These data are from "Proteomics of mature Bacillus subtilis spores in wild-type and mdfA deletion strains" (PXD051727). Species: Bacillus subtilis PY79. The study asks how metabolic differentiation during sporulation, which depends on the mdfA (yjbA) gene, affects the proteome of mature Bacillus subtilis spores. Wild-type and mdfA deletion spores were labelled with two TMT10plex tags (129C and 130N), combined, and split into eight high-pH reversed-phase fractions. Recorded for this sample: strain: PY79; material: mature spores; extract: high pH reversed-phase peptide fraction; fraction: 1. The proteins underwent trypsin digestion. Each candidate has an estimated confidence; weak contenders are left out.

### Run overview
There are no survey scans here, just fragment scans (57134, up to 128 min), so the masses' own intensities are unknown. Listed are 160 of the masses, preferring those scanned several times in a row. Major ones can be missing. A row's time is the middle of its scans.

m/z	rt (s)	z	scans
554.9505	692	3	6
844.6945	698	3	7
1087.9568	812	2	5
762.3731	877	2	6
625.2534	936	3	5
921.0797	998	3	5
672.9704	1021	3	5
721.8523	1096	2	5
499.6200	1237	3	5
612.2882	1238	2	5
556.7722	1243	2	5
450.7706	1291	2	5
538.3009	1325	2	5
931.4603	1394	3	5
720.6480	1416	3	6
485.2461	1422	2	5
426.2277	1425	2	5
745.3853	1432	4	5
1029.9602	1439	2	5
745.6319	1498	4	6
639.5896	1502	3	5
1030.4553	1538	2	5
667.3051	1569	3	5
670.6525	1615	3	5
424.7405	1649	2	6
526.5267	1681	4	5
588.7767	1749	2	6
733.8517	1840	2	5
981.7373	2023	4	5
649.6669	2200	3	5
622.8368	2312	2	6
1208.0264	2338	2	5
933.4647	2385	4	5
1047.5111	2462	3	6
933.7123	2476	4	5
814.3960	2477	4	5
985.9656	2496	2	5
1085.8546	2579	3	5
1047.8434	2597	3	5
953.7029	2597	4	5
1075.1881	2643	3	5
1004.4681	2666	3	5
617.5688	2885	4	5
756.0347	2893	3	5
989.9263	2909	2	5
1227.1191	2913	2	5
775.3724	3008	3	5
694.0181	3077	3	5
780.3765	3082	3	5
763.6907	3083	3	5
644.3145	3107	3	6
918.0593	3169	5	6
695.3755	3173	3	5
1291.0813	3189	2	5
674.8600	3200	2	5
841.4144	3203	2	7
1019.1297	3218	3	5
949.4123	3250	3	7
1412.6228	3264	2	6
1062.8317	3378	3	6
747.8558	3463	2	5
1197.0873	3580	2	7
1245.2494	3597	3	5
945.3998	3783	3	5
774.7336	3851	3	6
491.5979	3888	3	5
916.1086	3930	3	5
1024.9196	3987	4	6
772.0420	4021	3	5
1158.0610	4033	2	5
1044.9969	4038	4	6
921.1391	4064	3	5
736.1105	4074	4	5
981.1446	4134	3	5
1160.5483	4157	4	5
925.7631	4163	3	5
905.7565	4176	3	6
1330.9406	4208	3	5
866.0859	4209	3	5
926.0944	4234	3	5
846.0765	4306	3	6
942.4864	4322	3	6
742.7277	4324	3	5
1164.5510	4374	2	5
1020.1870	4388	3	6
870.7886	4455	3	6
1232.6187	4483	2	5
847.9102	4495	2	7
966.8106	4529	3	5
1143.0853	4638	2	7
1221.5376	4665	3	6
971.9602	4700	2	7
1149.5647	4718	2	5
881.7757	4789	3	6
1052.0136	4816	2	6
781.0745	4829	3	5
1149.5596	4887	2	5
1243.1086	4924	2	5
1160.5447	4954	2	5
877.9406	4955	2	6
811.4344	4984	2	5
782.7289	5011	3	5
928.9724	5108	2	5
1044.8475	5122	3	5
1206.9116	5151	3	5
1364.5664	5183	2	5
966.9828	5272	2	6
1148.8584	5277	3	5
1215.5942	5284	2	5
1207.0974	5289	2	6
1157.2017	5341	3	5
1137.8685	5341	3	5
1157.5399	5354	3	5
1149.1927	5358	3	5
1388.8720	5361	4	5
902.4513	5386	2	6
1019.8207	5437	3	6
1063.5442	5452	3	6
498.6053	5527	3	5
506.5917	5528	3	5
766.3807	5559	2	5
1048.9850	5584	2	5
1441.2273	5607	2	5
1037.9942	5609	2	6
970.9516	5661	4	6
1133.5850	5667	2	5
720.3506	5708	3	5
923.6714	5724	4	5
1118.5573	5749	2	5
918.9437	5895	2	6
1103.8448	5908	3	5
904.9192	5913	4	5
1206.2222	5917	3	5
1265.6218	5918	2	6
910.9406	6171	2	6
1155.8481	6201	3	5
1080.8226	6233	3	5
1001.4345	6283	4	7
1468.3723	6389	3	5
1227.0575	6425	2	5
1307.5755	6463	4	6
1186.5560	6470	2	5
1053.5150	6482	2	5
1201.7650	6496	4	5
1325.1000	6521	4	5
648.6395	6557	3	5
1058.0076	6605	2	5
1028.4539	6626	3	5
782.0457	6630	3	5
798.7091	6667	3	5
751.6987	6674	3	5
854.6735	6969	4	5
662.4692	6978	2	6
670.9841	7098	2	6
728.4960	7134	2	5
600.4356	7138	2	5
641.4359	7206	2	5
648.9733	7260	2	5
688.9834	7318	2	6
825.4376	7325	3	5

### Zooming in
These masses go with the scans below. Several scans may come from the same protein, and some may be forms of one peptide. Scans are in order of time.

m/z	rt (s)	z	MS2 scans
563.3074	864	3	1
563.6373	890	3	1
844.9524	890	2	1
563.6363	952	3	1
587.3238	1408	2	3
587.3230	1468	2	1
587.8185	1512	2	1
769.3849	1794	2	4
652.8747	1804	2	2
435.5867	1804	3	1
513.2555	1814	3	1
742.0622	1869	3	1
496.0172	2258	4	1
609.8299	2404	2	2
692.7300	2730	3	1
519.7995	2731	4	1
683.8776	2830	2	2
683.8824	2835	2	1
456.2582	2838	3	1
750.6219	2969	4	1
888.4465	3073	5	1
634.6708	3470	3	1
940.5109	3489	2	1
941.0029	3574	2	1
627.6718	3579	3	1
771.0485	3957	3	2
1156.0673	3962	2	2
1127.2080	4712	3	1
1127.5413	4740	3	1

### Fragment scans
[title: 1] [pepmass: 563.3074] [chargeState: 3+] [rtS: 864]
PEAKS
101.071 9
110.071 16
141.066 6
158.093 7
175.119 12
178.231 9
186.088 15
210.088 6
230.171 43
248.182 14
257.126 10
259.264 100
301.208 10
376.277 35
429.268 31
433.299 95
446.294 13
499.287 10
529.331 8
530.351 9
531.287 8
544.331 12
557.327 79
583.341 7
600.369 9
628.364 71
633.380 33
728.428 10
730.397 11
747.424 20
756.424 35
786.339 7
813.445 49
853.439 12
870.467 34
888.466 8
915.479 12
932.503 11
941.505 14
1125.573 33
Ranking:
* (+229.16)-AQQAQGGANAEGK(+229.16)	99%
Protein: Chaperone protein DnaK (dnaK, P17820)
Annotation:
376.277	y1
433.299	y2
633.380	y4
747.424	y5
932.503	y8
301.208	b1
429.268	b2
557.327	b3
628.364	b4
756.424	b5
813.445	b6
870.467	b7
941.505	b8
544.331	y3-H2O
730.397	y5-NH3
915.479	y8-NH3
853.439	b7-NH3
529.331	a3
600.369	a4
728.428	a5
158.093	int QG-CO
186.088	int QG
257.126	int QQ
101.071	immonium Q
230.171	intact tag

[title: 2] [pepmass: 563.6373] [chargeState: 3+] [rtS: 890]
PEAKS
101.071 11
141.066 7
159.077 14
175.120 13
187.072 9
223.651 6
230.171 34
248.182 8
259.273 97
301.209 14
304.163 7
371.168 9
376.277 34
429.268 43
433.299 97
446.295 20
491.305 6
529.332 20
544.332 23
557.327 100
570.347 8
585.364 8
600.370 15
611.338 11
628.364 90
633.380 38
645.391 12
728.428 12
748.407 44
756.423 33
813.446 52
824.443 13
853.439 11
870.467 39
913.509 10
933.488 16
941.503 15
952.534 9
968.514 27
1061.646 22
Relative to scan 1, this peptide measures about 0.99 Da heavier. Recurring here: scan 1's b4, b5, b6, b7, b8, y1, y2 and y4. Moved by the same mass: scan 1's y5 to 748.407, y8 to 933.488.
Ranking:
* (+229.16)-AQQAQGGAN(+0.98)AEGK(+229.16)	99%
Protein: Chaperone protein DnaK (dnaK, P17820)
Annotation:
376.277	y1
433.299	y2
633.380	y4
748.407	y5
933.488	y8
301.209	b1
429.268	b2
557.327	b3
628.364	b4
756.423	b5
813.446	b6
870.467	b7
941.503	b8
544.332	y3-H2O
611.338	b4-NH3
853.439	b7-NH3
529.332	a3
600.370	a4
728.428	a5
913.509	a8
159.077	int AN(+0.98)-CO
187.072	int AN(+0.98)
101.071	immonium Q
230.171	intact tag

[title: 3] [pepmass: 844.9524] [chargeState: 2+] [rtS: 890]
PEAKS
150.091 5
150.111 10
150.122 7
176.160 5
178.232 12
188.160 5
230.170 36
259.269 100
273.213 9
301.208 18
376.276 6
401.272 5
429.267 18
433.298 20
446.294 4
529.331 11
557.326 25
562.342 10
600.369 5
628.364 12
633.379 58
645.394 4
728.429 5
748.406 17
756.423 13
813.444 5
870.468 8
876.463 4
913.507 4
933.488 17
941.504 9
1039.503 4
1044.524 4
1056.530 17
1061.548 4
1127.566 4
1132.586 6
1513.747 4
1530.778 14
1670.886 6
The same neutral mass as scan 2, at another charge and at about the same time. The peaks in common include scan 2's b6, b7, b8, y1, y2, y4, y5 and y8.
Ranking:
* (+229.16)-AQQAQGGAN(+0.98)AEGK(+229.16)	99%
Protein: Chaperone protein DnaK (dnaK, P17820)
Annotation:
376.276	y1
433.298	y2
562.342	y3
633.379	y4
748.406	y5
876.463	y7
933.488	y8
1061.548	y9
1132.586	y10
301.208	b1
429.267	b2
557.326	b3
628.364	b4
756.423	b5
813.444	b6
870.468	b7
941.504	b8
1056.530	b9
1127.566	b10
1044.524	y9-NH3
1039.503	b9-NH3
273.213	a1
401.272	a2
529.331	a3
600.369	a4
728.429	a5
913.507	a8
230.170	intact tag

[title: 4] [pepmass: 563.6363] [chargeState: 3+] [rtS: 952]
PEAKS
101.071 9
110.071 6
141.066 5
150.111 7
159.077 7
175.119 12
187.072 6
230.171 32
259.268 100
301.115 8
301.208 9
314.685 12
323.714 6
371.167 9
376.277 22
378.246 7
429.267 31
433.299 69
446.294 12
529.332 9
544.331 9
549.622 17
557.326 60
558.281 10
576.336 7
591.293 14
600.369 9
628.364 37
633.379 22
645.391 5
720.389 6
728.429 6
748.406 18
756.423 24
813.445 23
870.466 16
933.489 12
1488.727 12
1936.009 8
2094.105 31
The same precursor as scan 2. The peaks in common include that scan's b5, b6, b7, y1, y2, y4, y5 and y8.
Ranking:
* (+229.16)-AQQAQGGAN(+0.98)AEGK(+229.16)	99%
Protein: Chaperone protein DnaK (dnaK, P17820)
Annotation:
376.277	y1
433.299	y2
633.379	y4
748.406	y5
933.489	y8
301.208	b1
429.267	b2
557.326	b3
628.364	b4
756.423	b5
813.445	b6
870.466	b7
544.331	y3-H2O
558.281	y10-NH3++
529.332	a3
600.369	a4
728.429	a5
159.077	int AN(+0.98)-CO
187.072	int AN(+0.98)
301.115	int GGAN(+0.98)
101.071	immonium Q
230.171	intact tag

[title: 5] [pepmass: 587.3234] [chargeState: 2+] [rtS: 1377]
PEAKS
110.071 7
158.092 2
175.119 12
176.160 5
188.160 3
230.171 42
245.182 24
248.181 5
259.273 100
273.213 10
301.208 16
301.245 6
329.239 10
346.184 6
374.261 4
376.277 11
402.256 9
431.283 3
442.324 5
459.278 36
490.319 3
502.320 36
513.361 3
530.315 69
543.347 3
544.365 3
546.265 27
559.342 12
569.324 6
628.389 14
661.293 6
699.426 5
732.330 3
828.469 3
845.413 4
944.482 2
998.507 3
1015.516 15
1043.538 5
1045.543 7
Ranking:
* (+229.16)-VIAN(+0.98)AEGNR	99%
Protein: Chaperone protein DnaK (dnaK, P17820)
Annotation:
175.119	y1
346.184	y3
546.265	y5
661.293	y6
732.330	y7
845.413	y8
329.239	b1
442.324	b2
513.361	b3
628.389	b4
699.426	b5
828.469	b6
158.092	y1-NH3
301.245	a1
230.171	intact tag

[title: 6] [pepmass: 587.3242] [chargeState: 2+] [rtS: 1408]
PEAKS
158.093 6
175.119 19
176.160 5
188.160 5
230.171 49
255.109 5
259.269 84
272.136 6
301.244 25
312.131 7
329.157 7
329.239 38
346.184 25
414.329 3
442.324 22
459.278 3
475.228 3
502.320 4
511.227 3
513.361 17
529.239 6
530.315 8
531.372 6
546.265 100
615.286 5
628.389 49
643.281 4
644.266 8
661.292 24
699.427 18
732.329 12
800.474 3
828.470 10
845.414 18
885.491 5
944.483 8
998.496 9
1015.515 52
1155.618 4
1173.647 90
Same precursor as scan 5. Recurring here: scan 5's b5, b6, y1, y3, y5, y6, y7 and y8.
Ranking:
* (+229.16)-VIAN(+0.98)AEGNR	99%
Protein: Chaperone protein DnaK (dnaK, P17820)
Annotation:
175.119	y1
346.184	y3
475.228	y4
546.265	y5
661.292	y6
732.329	y7
845.414	y8
329.239	b1
442.324	b2
513.361	b3
628.389	b4
699.427	b5
828.470	b6
885.491	b7
158.093	y1-NH3
272.136	y2-NH3
329.157	y3-NH3
529.239	y5-NH3
643.281	y6-H2O
644.266	y6-NH3
301.244	a1
414.329	a2
800.474	a6
1173.647	prec
230.171	intact tag

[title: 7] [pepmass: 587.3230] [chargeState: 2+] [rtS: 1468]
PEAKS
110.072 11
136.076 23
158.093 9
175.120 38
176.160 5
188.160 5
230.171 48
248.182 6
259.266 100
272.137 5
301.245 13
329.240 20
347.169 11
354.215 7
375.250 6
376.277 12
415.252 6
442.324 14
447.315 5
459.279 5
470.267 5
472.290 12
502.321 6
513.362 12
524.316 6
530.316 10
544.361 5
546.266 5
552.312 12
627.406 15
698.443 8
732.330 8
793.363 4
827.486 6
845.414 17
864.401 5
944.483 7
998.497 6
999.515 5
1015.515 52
Same precursor as scan 5, but 2 min later. A modification may sit on another residue here, which would move the fragments between the two sites. Shared peaks include that scan's b1, b2, b3, y1, y7 and y8.
Ranking:
* (+229.16)-VIANAEGN(+0.98)R	95%
Protein: Chaperone protein DnaK (dnaK, P17820)
Annotation:
175.120	y1
347.169	y3
732.330	y7
845.414	y8
329.240	b1
442.324	b2
513.362	b3
627.406	b4
698.443	b5
827.486	b6
158.093	y1-NH3
272.137	y2-H2O
301.245	a1
230.171	intact tag

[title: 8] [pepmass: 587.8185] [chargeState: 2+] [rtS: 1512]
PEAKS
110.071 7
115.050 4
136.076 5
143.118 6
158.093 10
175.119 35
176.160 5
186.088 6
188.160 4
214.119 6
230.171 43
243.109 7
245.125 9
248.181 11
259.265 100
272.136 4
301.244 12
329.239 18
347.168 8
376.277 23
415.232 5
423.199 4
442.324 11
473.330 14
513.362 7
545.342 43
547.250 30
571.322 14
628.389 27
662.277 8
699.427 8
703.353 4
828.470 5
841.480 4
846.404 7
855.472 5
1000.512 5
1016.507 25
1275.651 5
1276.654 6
Compared with scan 6, the neutral mass is about 0.99 Da heavier. Recurring here: scan 6's b1, b2, b3, b4, b5, b6 and y1. Moved by the same mass: scan 6's y3 to 347.168, y5 to 547.250, y6 to 662.277, y8 to 846.404.
Ranking:
* (+229.16)-VIAN(+0.98)AEGN(+0.98)R	99%
Protein: Chaperone protein DnaK (dnaK, P17820)
Annotation:
175.119	y1
347.168	y3
547.250	y5
662.277	y6
846.404	y8
329.239	b1
442.324	b2
513.362	b3
628.389	b4
699.427	b5
828.470	b6
1000.512	b8
158.093	y1-NH3
272.136	y2-H2O
301.244	a1
230.171	intact tag

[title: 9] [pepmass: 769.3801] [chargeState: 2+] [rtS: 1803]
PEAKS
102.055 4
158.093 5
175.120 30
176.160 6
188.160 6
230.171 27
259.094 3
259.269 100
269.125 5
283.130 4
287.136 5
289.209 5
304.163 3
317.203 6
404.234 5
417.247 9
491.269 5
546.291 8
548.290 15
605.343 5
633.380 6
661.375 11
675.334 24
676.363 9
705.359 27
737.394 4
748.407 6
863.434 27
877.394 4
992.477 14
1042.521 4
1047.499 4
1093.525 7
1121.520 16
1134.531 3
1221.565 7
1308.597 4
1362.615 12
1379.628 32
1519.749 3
Ranking:
* (+229.16)-SSSGLSDEEIER	99%
Protein: Chaperone protein DnaK (dnaK, P17820)
Annotation:
175.120	y1
304.163	y2
417.247	y3
546.291	y4
675.334	y5
877.394	y7
1047.499	y9
1134.531	y10
1221.565	y11
317.203	b1
404.234	b2
491.269	b3
548.290	b4
661.375	b5
748.407	b6
863.434	b7
992.477	b8
1121.520	b9
158.093	y1-NH3
287.136	y2-NH3
289.209	a1
633.380	a5
1093.525	a9
259.094	int EE
102.055	immonium E
230.171	intact tag

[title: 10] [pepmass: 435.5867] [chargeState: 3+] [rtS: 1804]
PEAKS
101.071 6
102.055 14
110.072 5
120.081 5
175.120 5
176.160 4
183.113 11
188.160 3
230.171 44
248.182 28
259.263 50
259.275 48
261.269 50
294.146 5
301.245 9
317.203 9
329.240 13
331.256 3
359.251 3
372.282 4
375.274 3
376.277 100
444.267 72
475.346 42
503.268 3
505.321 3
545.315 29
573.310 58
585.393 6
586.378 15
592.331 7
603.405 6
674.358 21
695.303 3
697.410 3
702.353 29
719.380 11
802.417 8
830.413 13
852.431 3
Ranking:
* (+229.16)-VDEEQVK(+229.16)	99%
Protein: Chaperone protein DnaK (dnaK, P17820)
Annotation:
376.277	y1
475.346	y2
603.405	y3
329.240	b1
444.267	b2
573.310	b3
702.353	b4
830.413	b5
359.251	y1-NH3
585.393	y3-H2O
586.378	y3-NH3
301.245	a1
545.315	a3
674.358	a4
802.417	a5
101.071	immonium Q
102.055	immonium E
230.171	intact tag

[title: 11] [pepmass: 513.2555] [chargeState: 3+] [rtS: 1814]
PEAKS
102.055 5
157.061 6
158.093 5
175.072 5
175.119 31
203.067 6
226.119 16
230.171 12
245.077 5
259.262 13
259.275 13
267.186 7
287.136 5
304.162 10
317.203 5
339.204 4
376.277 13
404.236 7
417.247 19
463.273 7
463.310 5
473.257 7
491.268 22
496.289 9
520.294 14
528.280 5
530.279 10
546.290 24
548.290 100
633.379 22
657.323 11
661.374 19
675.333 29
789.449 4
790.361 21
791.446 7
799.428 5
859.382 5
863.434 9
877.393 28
Same neutral mass as scan 9, in a different charge state and at about the same time. Shared peaks include that scan's b5, b7, y1, y2, y3, y4, y5 and y7.
Ranking:
* (+229.16)-SSSGLSDEEIER	99%
Protein: Chaperone protein DnaK (dnaK, P17820)
Annotation:
175.119	y1
304.162	y2
417.247	y3
546.290	y4
675.333	y5
790.361	y6
877.393	y7
317.203	b1
404.236	b2
491.268	b3
548.290	b4
661.374	b5
863.434	b7
158.093	y1-NH3
287.136	y2-NH3
528.280	y4-H2O
657.323	y5-H2O
859.382	y7-H2O
473.257	b3-H2O
530.279	b4-H2O
463.273	a3
520.294	a4
633.379	a5
157.061	int SS-H2O
175.072	int SS
203.067	int SD
245.077	int DE
102.055	immonium E
230.171	intact tag

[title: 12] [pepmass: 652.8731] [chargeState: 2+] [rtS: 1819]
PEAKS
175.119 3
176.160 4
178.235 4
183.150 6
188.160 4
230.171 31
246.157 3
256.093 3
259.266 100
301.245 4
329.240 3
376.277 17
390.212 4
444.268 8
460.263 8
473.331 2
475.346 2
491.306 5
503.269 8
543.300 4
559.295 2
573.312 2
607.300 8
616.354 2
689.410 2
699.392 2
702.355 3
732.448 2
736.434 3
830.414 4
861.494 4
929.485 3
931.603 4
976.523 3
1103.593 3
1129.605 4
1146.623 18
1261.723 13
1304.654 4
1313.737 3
Same neutral mass as scan 10, at another charge and at about the same time. The peaks in common include that scan's b1, b2, b3, b4, b5, y1 and y2.
Ranking:
* (+229.16)-VDEEQVK(+229.16)	99%
Protein: Chaperone protein DnaK (dnaK, P17820)
Annotation:
376.277	y1
475.346	y2
732.448	y4
861.494	y5
976.523	y6
329.240	b1
444.268	b2
573.312	b3
702.355	b4
830.414	b5
929.485	b6
301.245	a1
230.171	intact tag

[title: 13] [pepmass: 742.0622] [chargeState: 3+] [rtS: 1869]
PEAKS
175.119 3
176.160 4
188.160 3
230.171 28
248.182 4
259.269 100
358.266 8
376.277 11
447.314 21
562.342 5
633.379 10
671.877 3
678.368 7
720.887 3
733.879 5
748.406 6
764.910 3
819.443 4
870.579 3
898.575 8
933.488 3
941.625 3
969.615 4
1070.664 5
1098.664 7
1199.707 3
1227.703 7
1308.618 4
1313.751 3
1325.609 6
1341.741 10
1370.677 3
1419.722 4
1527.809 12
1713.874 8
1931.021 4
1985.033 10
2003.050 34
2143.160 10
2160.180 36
Ranking:
* (+229.16)-M(+15.99)VK(+229.16)EAEENADADAK(+229.16)	90%
Protein: Chaperone protein DnaK (dnaK, P17820)
Annotation:
376.277	y1
447.314	y2
562.342	y3
633.379	y4
748.406	y5
819.443	y6
933.488	y7
358.266	y1-H2O
898.575	b4-CH4SO
969.615	b5-CH4SO
1098.664	b6-CH4SO
1227.703	b7-CH4SO
1341.741	b8-CH4SO
1527.809	b10-CH4SO
1713.874	b12-CH4SO
230.171	intact tag

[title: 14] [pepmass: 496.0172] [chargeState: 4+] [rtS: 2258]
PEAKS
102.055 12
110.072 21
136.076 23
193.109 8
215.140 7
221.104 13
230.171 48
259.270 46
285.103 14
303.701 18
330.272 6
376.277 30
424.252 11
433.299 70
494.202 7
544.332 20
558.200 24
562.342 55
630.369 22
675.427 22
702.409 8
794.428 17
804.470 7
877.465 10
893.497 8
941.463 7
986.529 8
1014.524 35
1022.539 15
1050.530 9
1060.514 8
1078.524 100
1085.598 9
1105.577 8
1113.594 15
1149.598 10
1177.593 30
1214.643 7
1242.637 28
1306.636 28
Ranking:
* HM(+15.99)GTDYK(+229.16)VEIEGK(+229.16)	99%
Protein: Chaperone protein DnaK (dnaK, P17820)
Annotation:
376.277	y1
433.299	y2
562.342	y3
675.427	y4
804.470	y5
285.103	b2
558.200	b5
1078.524	b7
1177.593	b8
1306.636	b9
544.332	y3-H2O
221.104	b2-CH4SO
494.202	b5-CH4SO
1014.524	b7-CH4SO
1060.514	b7-H2O
1113.594	b8-CH4SO
1242.637	b9-CH4SO
1050.530	a7
1149.598	a8
102.055	immonium E
110.072	immonium H
136.076	immonium Y
230.171	intact tag

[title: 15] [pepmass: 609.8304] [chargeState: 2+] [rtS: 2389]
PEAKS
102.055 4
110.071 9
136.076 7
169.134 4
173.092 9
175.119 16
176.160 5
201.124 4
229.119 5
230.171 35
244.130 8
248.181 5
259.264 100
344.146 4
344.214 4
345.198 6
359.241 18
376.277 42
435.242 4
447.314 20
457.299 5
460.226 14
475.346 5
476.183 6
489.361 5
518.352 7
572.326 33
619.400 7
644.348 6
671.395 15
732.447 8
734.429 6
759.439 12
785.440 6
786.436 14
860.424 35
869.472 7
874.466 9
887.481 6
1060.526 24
Ranking:
* (+229.16)-DDIATDIAR	99%
Protein: L-Ala-D/L-Glu epimerase (ykfB, O34508)
Annotation:
175.119	y1
359.241	y3
759.439	y7
874.466	y8
345.198	b1
460.226	b2
644.348	b4
860.424	b6
230.171	intact tag

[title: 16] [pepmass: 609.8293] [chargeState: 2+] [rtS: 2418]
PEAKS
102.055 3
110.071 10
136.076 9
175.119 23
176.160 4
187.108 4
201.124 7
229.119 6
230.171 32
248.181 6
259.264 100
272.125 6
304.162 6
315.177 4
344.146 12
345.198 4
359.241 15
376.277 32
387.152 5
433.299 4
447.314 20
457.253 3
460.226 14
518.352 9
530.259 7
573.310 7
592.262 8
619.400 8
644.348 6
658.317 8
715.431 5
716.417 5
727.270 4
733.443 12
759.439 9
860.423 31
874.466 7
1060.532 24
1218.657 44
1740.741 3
Same precursor as scan 15 and at about the same time. The peaks in common include scan 15's b1, b2, b4, b6, y1, y3, y7 and y8.
Ranking:
* (+229.16)-DDIATDIAR	99%
Protein: L-Ala-D/L-Glu epimerase (ykfB, O34508)
Annotation:
175.119	y1
359.241	y3
759.439	y7
874.466	y8
345.198	b1
460.226	b2
573.310	b3
644.348	b4
860.423	b6
1218.657	prec
230.171	intact tag

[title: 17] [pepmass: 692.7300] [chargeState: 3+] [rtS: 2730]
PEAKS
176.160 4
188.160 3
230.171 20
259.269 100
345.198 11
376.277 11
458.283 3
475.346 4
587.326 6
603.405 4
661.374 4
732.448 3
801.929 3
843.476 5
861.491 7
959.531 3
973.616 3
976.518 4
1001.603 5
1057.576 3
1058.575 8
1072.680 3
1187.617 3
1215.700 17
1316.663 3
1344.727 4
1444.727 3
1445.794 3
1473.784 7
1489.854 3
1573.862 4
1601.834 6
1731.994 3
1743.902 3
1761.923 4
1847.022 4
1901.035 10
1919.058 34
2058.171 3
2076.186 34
Against scan 10, this peptide measures about 771.43 Da heavier. Shared peaks include scan 10's y1, y2 and y3. Shifted by that mass: scan 10's b2 to 1215.700 (b7 here), b4 to 1473.784 (b9 here), b5 to 1601.834 (b10 here).
Ranking:
* (+229.16)-DLEGK(+229.16)VDEEQVK(+229.16)	99%
Protein: Chaperone protein DnaK (dnaK, P17820)
Annotation:
376.277	y1
475.346	y2
603.405	y3
732.448	y4
861.491	y5
976.518	y6
1489.854	y9
1731.994	y11
345.198	b1
458.283	b2
587.326	b3
1001.603	b5
1215.700	b7
1473.784	b9
1601.834	b10
843.476	y5-H2O
1057.576	y7-H2O
973.616	a5
1445.794	a9
1573.862	a10
2076.186	prec
230.171	intact tag

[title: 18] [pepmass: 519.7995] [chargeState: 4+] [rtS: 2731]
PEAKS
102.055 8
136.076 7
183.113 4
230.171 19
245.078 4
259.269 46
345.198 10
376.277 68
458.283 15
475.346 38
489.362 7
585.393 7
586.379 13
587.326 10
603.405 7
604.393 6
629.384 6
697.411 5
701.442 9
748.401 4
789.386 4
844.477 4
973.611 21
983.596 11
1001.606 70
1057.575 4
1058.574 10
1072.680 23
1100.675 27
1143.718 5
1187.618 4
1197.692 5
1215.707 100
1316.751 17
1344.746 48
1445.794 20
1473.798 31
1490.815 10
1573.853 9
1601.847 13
The same neutral mass as scan 17, at another charge and at about the same time. Recurring here: scan 17's b3, b5, b7, b9, b10, y1, y2 and y3.
Ranking:
* (+229.16)-DLEGK(+229.16)VDEEQVK(+229.16)	99%
Protein: Chaperone protein DnaK (dnaK, P17820)
Annotation:
376.277	y1
475.346	y2
603.405	y3
345.198	b1
458.283	b2
587.326	b3
1001.606	b5
1100.675	b6
1215.707	b7
1344.746	b8
1473.798	b9
1601.847	b10
585.393	y3-H2O
586.379	y3-NH3
1057.575	y7-H2O
983.596	b5-H2O
1197.692	b7-H2O
973.611	a5
1072.680	a6
1316.751	a8
1445.794	a9
1573.853	a10
245.078	int DE
629.384	int GK(+229.16)VD
102.055	immonium E
230.171	intact tag

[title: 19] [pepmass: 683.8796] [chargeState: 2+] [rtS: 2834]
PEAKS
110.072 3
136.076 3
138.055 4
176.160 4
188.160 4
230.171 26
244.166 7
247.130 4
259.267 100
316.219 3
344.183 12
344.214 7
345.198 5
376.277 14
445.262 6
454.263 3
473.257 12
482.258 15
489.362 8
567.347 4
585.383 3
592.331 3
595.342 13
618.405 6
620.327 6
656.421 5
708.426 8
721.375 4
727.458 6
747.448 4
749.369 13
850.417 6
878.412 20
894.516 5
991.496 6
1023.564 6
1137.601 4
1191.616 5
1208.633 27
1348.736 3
Ranking:
* (+229.16)-NEFEEIK(+229.16)	90%
Protein: Chaperone protein DnaK (dnaK, P17820)
Annotation:
376.277	y1
489.362	y2
618.405	y3
747.448	y4
894.516	y5
1023.564	y6
344.214	b1
473.257	b2
620.327	b3
749.369	b4
878.412	b5
991.496	b6
316.219	a1
445.262	a2
592.331	a3
721.375	a4
850.417	a5
230.171	intact tag

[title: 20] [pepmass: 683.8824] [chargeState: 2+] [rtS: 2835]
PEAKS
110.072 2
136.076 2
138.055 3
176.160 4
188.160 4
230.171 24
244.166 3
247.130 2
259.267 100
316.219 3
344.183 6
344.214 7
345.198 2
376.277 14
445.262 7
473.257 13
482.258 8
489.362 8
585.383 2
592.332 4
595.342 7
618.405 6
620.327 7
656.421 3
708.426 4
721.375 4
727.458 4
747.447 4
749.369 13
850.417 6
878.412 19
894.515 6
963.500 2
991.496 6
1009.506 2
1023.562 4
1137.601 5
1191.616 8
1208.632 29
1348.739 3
The same precursor as scan 19 and at about the same time. The peaks in common include that scan's b5, b6, y1, y2, y3, y4, y5 and y6.
Ranking:
* (+229.16)-NEFEEIK(+229.16)	99%
Protein: Chaperone protein DnaK (dnaK, P17820)
Annotation:
376.277	y1
489.362	y2
618.405	y3
747.447	y4
894.515	y5
1023.562	y6
344.214	b1
473.257	b2
620.327	b3
749.369	b4
878.412	b5
991.496	b6
316.219	a1
445.262	a2
592.332	a3
721.375	a4
850.417	a5
963.500	a6
230.171	intact tag

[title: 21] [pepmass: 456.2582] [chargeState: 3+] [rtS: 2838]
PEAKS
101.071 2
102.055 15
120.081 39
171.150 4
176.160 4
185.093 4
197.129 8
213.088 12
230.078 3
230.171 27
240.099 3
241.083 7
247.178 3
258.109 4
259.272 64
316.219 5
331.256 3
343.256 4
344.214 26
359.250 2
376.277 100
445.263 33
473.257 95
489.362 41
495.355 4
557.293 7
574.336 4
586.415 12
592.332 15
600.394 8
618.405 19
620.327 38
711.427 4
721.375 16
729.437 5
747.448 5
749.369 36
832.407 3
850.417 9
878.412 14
Same neutral mass as scan 20, in a different charge state and at about the same time. Shared peaks include that scan's b2, b3, b4, b5, y1, y2, y3 and y4.
Ranking:
* (+229.16)-NEFEEIK(+229.16)	99%
Protein: Chaperone protein DnaK (dnaK, P17820)
Annotation:
376.277	y1
489.362	y2
618.405	y3
747.448	y4
344.214	b1
473.257	b2
620.327	b3
749.369	b4
878.412	b5
359.250	y1-NH3
600.394	y3-H2O
729.437	y4-H2O
316.219	a1
445.263	a2
592.332	a3
721.375	a4
850.417	a5
102.055	immonium E
120.081	immonium F
230.171	intact tag

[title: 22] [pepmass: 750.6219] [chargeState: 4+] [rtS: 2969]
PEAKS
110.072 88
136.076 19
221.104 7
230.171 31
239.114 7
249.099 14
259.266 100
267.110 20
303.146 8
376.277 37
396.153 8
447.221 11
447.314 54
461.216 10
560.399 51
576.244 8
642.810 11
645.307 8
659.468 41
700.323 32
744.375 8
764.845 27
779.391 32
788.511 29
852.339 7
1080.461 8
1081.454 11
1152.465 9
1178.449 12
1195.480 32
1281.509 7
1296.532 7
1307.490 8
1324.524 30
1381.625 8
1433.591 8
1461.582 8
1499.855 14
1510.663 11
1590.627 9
Ranking:
* (+229.16)-ADDNVVDAEYEEVN(+0.98)DDQNK(+229.16)K(+229.16) as its M+1 isotope	30%
* (+229.16)-ADDNVVDAEYEEVNDDQ(+0.98)NK(+229.16)K(+229.16) as its M+1 isotope	10%
Protein: Chaperone protein DnaK (dnaK, P17820), if the peptide is right
Annotation for the leading candidate:
376.277	y1
645.307	b4
744.375	b5
136.076	immonium Y
230.171	intact tag

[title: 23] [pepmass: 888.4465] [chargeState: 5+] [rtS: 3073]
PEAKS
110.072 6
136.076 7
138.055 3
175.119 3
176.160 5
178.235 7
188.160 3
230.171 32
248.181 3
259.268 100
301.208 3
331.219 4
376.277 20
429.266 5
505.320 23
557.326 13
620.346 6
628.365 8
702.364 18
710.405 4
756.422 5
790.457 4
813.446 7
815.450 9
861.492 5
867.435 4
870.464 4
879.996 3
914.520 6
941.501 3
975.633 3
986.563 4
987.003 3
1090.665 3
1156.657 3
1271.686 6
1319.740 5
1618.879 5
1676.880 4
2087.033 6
Ranking:
* (+229.16)-AQQAQGGANAEGK(+229.16)ADDN(+0.98)VVDAEYEEVNDDQNK(+229.16)K(+229.16)	35%
* (+229.16)-AQQAQGGAN(+0.98)AEGK(+229.16)ADDNVVDAEYEEVNDDQNK(+229.16)K(+229.16)	30%
* (+229.16)-AQQAQGGANAEGK(+229.16)ADDNVVDAEYEEVNDDQNK(+229.16)K(+229.16) as its M+1 isotope	25%
The extra dalton could be deamidation or an isotope peak.
Protein: Chaperone protein DnaK (dnaK, P17820)
Annotation for the leading candidate:
376.277	y1
975.633	y4
1090.665	y5
1319.740	y7
1676.880	y10
301.208	b1
429.266	b2
557.326	b3
628.365	b4
756.422	b5
813.446	b6
870.464	b7
941.501	b8
136.076	immonium Y
230.171	intact tag

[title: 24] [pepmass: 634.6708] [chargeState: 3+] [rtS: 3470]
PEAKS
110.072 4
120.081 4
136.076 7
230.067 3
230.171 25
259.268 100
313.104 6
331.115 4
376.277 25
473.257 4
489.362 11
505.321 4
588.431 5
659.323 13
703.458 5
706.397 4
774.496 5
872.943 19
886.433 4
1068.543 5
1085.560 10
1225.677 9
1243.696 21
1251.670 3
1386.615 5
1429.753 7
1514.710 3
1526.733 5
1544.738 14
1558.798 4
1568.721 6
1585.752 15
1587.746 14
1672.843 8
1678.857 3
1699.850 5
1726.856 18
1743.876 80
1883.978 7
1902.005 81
Ranking: not identified

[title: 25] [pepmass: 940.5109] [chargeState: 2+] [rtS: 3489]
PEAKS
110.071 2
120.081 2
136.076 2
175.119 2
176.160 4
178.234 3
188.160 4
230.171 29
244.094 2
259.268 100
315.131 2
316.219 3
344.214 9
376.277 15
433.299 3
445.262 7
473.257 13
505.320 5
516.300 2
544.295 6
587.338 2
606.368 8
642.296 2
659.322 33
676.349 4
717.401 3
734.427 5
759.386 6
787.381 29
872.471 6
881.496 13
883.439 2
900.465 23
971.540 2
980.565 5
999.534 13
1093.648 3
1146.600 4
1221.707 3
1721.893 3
Ranking:
* (+229.16)-NEADQLVFQTEK(+229.16)	99%
Protein: Chaperone protein DnaK (dnaK, P17820)
Annotation:
376.277	y1
505.320	y2
606.368	y3
734.427	y4
881.496	y5
980.565	y6
1093.648	y7
1221.707	y8
344.214	b1
473.257	b2
544.295	b3
659.322	b4
787.381	b5
900.465	b6
999.534	b7
1146.600	b8
717.401	y4-NH3
642.296	b4-NH3
883.439	b6-NH3
316.219	a1
445.262	a2
516.300	a3
759.386	a5
872.471	a6
971.540	a7
244.094	int DQ
315.131	int ADQ
120.081	immonium F
230.171	intact tag

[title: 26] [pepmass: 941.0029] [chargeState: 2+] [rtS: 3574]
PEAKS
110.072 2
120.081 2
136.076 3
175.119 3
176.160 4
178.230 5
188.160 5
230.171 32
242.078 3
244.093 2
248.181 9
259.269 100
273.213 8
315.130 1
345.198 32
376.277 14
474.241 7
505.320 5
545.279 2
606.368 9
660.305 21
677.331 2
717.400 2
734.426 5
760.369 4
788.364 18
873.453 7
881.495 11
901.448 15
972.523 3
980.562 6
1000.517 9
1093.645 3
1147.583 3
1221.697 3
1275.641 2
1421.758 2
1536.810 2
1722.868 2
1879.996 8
Compared with scan 25, the neutral mass is about 0.98 Da heavier. The peaks in common include scan 25's y1, y2, y3, y4, y5, y6, y7 and y8. Moved by the same mass: scan 25's b1 to 345.198, b2 to 474.241, b3 to 545.279, b4 to 660.305, b5 to 788.364.
Ranking:
* (+229.16)-N(+0.98)EADQLVFQTEK(+229.16)	99%
Protein: Chaperone protein DnaK (dnaK, P17820)
Annotation:
376.277	y1
505.320	y2
606.368	y3
734.426	y4
881.495	y5
980.562	y6
1093.645	y7
1221.697	y8
1536.810	y11
345.198	b1
474.241	b2
545.279	b3
660.305	b4
788.364	b5
901.448	b6
1000.517	b7
1147.583	b8
1275.641	b9
717.400	y4-NH3
760.369	a5
873.453	a6
972.523	a7
244.093	int DQ
315.130	int ADQ
120.081	immonium F
230.171	intact tag

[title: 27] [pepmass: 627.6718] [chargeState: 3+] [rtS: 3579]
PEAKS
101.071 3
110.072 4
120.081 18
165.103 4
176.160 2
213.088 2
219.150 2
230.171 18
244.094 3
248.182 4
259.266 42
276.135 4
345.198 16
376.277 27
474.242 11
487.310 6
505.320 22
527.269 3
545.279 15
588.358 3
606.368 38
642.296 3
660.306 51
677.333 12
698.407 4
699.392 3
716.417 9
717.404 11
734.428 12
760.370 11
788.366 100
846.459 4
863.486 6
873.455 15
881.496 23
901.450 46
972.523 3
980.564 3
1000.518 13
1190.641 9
Same neutral mass as scan 26, in a different charge state and at about the same time. Recurring here: scan 26's b6, b7, y1, y2, y3, y4, y5 and y6.
Ranking:
* (+229.16)-N(+0.98)EADQLVFQTEK(+229.16)	99%
Protein: Chaperone protein DnaK (dnaK, P17820)
Annotation:
376.277	y1
505.320	y2
606.368	y3
734.428	y4
881.496	y5
980.564	y6
345.198	b1
474.242	b2
545.279	b3
660.306	b4
788.366	b5
901.450	b6
1000.518	b7
487.310	y2-H2O
588.358	y3-H2O
716.417	y4-H2O
717.404	y4-NH3
863.486	y5-H2O
527.269	b3-H2O
642.296	b4-H2O
760.370	a5
873.455	a6
972.523	a7
244.094	int DQ
276.135	int FQ
101.071	immonium Q
120.081	immonium F
230.171	intact tag

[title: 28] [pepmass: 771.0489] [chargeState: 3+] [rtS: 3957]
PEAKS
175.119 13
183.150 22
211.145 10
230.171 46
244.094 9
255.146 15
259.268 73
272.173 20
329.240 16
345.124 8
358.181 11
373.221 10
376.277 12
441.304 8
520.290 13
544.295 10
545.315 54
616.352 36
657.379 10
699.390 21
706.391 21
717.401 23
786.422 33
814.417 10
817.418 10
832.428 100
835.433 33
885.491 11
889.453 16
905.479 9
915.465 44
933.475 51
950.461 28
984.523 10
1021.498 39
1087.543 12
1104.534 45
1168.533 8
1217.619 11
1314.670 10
Ranking:
* (+229.16)-VTDATDTPIM(+15.99)ADESVFTPR	99%
Protein: L-Ala-D/L-Glu epimerase (ykfB, O34508)
Annotation:
175.119	y1
272.173	y2
373.221	y3
520.290	y4
706.391	y6
835.433	y7
950.461	y8
1021.498	y9
1168.533	y10
329.240	b1
545.315	b3
616.352	b4
717.401	b5
832.428	b6
933.475	b7
255.146	y2-NH3
817.418	y7-H2O
1104.534	y10-CH4SO
1217.619	y11-CH4SO
1314.670	y12-CH4SO
699.390	b5-H2O
814.417	b6-H2O
915.465	b7-H2O
905.479	a7
183.150	int PI-CO
211.145	int PI
358.181	int PIM(+15.99)
230.171	intact tag

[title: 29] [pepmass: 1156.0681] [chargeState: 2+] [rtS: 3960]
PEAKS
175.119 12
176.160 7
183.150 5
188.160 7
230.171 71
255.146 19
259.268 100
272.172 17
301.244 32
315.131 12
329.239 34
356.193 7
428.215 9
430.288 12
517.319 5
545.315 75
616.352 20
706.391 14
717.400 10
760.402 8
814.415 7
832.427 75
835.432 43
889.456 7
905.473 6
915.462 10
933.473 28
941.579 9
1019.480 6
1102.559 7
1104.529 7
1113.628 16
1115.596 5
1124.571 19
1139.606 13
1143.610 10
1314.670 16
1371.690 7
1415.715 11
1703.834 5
Same neutral mass as scan 28, in a different charge state and at about the same time. Shared peaks include scan 28's b4, b5, b6, b7, y1, y2, y6 and y7.
Ranking:
* (+229.16)-VTDATDTPIM(+15.99)ADESVFTPR	99%
Protein: L-Ala-D/L-Glu epimerase (ykfB, O34508)
Annotation:
175.119	y1
272.172	y2
706.391	y6
835.432	y7
329.239	b1
430.288	b2
545.315	b3
616.352	b4
717.400	b5
832.427	b6
933.473	b7
1143.610	b9
255.146	y2-NH3
356.193	y3-NH3
1104.529	y10-CH4SO
1314.670	y12-CH4SO
1415.715	y13-CH4SO
814.415	b6-H2O
915.462	b7-H2O
301.244	a1
517.319	a3
230.171	intact tag

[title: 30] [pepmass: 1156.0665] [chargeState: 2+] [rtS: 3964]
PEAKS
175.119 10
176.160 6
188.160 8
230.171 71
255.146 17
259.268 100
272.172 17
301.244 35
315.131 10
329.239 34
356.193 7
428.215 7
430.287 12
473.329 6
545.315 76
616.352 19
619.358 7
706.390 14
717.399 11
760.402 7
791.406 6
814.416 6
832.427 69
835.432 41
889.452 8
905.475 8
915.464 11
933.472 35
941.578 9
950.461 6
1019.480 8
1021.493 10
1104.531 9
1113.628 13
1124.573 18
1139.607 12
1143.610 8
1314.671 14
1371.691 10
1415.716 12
Same precursor as scan 29 and at about the same time. Recurring here: scan 29's b5, b6, b7, b9, y1, y2, y6 and y7.
Ranking:
* (+229.16)-VTDATDTPIM(+15.99)ADESVFTPR	99%
Protein: L-Ala-D/L-Glu epimerase (ykfB, O34508)
Annotation:
175.119	y1
272.172	y2
619.358	y5
706.390	y6
835.432	y7
950.461	y8
1021.493	y9
329.239	b1
430.287	b2
545.315	b3
616.352	b4
717.399	b5
832.427	b6
933.472	b7
1143.610	b9
255.146	y2-NH3
356.193	y3-NH3
1104.531	y10-CH4SO
1314.671	y12-CH4SO
1415.716	y13-CH4SO
814.416	b6-H2O
915.464	b7-H2O
301.244	a1
905.475	a7
230.171	intact tag

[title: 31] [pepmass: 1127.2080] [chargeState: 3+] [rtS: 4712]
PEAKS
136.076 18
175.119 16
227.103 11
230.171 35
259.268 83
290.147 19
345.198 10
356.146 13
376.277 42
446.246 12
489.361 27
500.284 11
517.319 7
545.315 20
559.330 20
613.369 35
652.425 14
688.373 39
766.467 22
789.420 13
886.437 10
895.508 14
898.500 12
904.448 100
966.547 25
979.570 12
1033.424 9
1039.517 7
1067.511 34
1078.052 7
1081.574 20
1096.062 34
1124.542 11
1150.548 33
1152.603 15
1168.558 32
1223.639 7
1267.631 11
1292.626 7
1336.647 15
Ranking:
* (+229.16)-DTLETDYTVSVNSPEEM(+15.99)AADAENYLK(+229.16)	99%
Protein: L-Ala-D/L-Glu epimerase (ykfB, O34508)
Annotation:
376.277	y1
489.361	y2
652.425	y3
766.467	y4
895.508	y5
966.547	y6
1081.574	y7
1152.603	y8
1223.639	y9
345.198	b1
446.246	b2
559.330	b3
688.373	b4
789.420	b5
904.448	b6
1067.511	b7
1168.558	b8
1267.631	b9
886.437	b6-H2O
1150.548	b8-H2O
1336.647	b10-H2O
1039.517	a7
227.103	int PE
356.146	int PEE
136.076	immonium Y
230.171	intact tag

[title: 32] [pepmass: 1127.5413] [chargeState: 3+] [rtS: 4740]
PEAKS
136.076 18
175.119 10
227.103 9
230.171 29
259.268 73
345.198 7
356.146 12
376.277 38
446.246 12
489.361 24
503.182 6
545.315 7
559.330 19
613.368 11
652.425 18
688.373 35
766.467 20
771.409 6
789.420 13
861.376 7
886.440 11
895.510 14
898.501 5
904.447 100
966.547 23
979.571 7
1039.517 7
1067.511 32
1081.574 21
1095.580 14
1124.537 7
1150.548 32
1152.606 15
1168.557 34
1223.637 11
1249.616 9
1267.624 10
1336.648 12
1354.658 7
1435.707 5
Ranking:
* (+229.16)-DTLETDYTVSVNSPEEM(+15.99)AADAENYLK(+229.16) as its M+1 isotope	90%
* (+229.16)-DTLETDYTVSVN(+0.98)SPEEM(+15.99)AADAENYLK(+229.16)	5%
The extra dalton could be deamidation or an isotope peak.
Protein: L-Ala-D/L-Glu epimerase (ykfB, O34508)
Annotation for the leading candidate:
376.277	y1
489.361	y2
652.425	y3
766.467	y4
895.510	y5
966.547	y6
1081.574	y7
1152.606	y8
345.198	b1
446.246	b2
559.330	b3
688.373	b4
789.420	b5
904.447	b6
1067.511	b7
1168.557	b8
1267.624	b9
1354.658	b10
771.409	b5-H2O
886.440	b6-H2O
1150.548	b8-H2O
1249.616	b9-H2O
1336.648	b10-H2O
1435.707	b11-H2O
1039.517	a7
227.103	int PE
356.146	int PEE
503.182	int PEEM(+15.99)
136.076	immonium Y
230.171	intact tag

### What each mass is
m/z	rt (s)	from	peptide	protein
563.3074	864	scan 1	(+229.16)-AQQAQGGANAEGK(+229.16)	dnaK
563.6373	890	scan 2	(+229.16)-AQQAQGGAN(+0.98)AEGK(+229.16)	dnaK
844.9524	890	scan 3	(+229.16)-AQQAQGGAN(+0.98)AEGK(+229.16)	dnaK
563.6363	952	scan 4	(+229.16)-AQQAQGGAN(+0.98)AEGK(+229.16)	dnaK
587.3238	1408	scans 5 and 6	(+229.16)-VIAN(+0.98)AEGNR	dnaK
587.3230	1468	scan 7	(+229.16)-VIANAEGN(+0.98)R	dnaK
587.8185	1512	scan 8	(+229.16)-VIAN(+0.98)AEGN(+0.98)R	dnaK
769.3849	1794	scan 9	(+229.16)-SSSGLSDEEIER	dnaK
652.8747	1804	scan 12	(+229.16)-VDEEQVK(+229.16)	dnaK
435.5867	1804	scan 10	(+229.16)-VDEEQVK(+229.16)	dnaK
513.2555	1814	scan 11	(+229.16)-SSSGLSDEEIER	dnaK
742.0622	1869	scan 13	(+229.16)-M(+15.99)VK(+229.16)EAEENADADAK(+229.16)	dnaK
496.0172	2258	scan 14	HM(+15.99)GTDYK(+229.16)VEIEGK(+229.16)	dnaK
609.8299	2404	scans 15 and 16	(+229.16)-DDIATDIAR	ykfB
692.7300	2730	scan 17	(+229.16)-DLEGK(+229.16)VDEEQVK(+229.16)	dnaK
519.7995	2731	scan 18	(+229.16)-DLEGK(+229.16)VDEEQVK(+229.16)	dnaK
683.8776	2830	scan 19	(+229.16)-NEFEEIK(+229.16)	dnaK
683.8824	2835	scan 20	(+229.16)-NEFEEIK(+229.16)	dnaK
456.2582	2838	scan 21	(+229.16)-NEFEEIK(+229.16)	dnaK
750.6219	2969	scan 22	(+229.16)-ADDNVVDAEYEEVN(+0.98)DDQNK(+229.16)K(+229.16) as its M+1 isotope (only a guess)	dnaK, if the peptide is right
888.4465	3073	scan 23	(+229.16)-AQQAQGGANAEGK(+229.16)ADDN(+0.98)VVDAEYEEVNDDQNK(+229.16)K(+229.16) (uncertain)	dnaK
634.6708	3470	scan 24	unassigned	-
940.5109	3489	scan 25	(+229.16)-NEADQLVFQTEK(+229.16)	dnaK
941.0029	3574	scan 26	(+229.16)-N(+0.98)EADQLVFQTEK(+229.16)	dnaK
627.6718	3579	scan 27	(+229.16)-N(+0.98)EADQLVFQTEK(+229.16)	dnaK
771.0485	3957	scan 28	(+229.16)-VTDATDTPIM(+15.99)ADESVFTPR	ykfB
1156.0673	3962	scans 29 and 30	(+229.16)-VTDATDTPIM(+15.99)ADESVFTPR	ykfB
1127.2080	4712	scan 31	(+229.16)-DTLETDYTVSVNSPEEM(+15.99)AADAENYLK(+229.16)	ykfB
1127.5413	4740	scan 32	(+229.16)-DTLETDYTVSVNSPEEM(+15.99)AADAENYLK(+229.16) as its M+1 isotope	ykfB

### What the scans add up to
- Scans 1, 2, 3, 4, 5, 6, 7, 8, 9, 10, 11, 12, 13, 14, 17, 18, 19, 20, 21, 23, 25, 26 and 27: 10 peptides of Chaperone protein DnaK (dnaK, P17820). These scans cover residues 26-34, 70-82, 473-498, 507-518, 522-533, 549-555 and 579-611 of its 611 residues. Scan 22 may belong here too.
- Scans 15, 16, 28, 29, 30, 31 and 32: 3 peptides of L-Ala-D/L-Glu epimerase (ykfB, O34508). These scans cover residues 128-153, 166-174 and 233-251 of its 366 residues.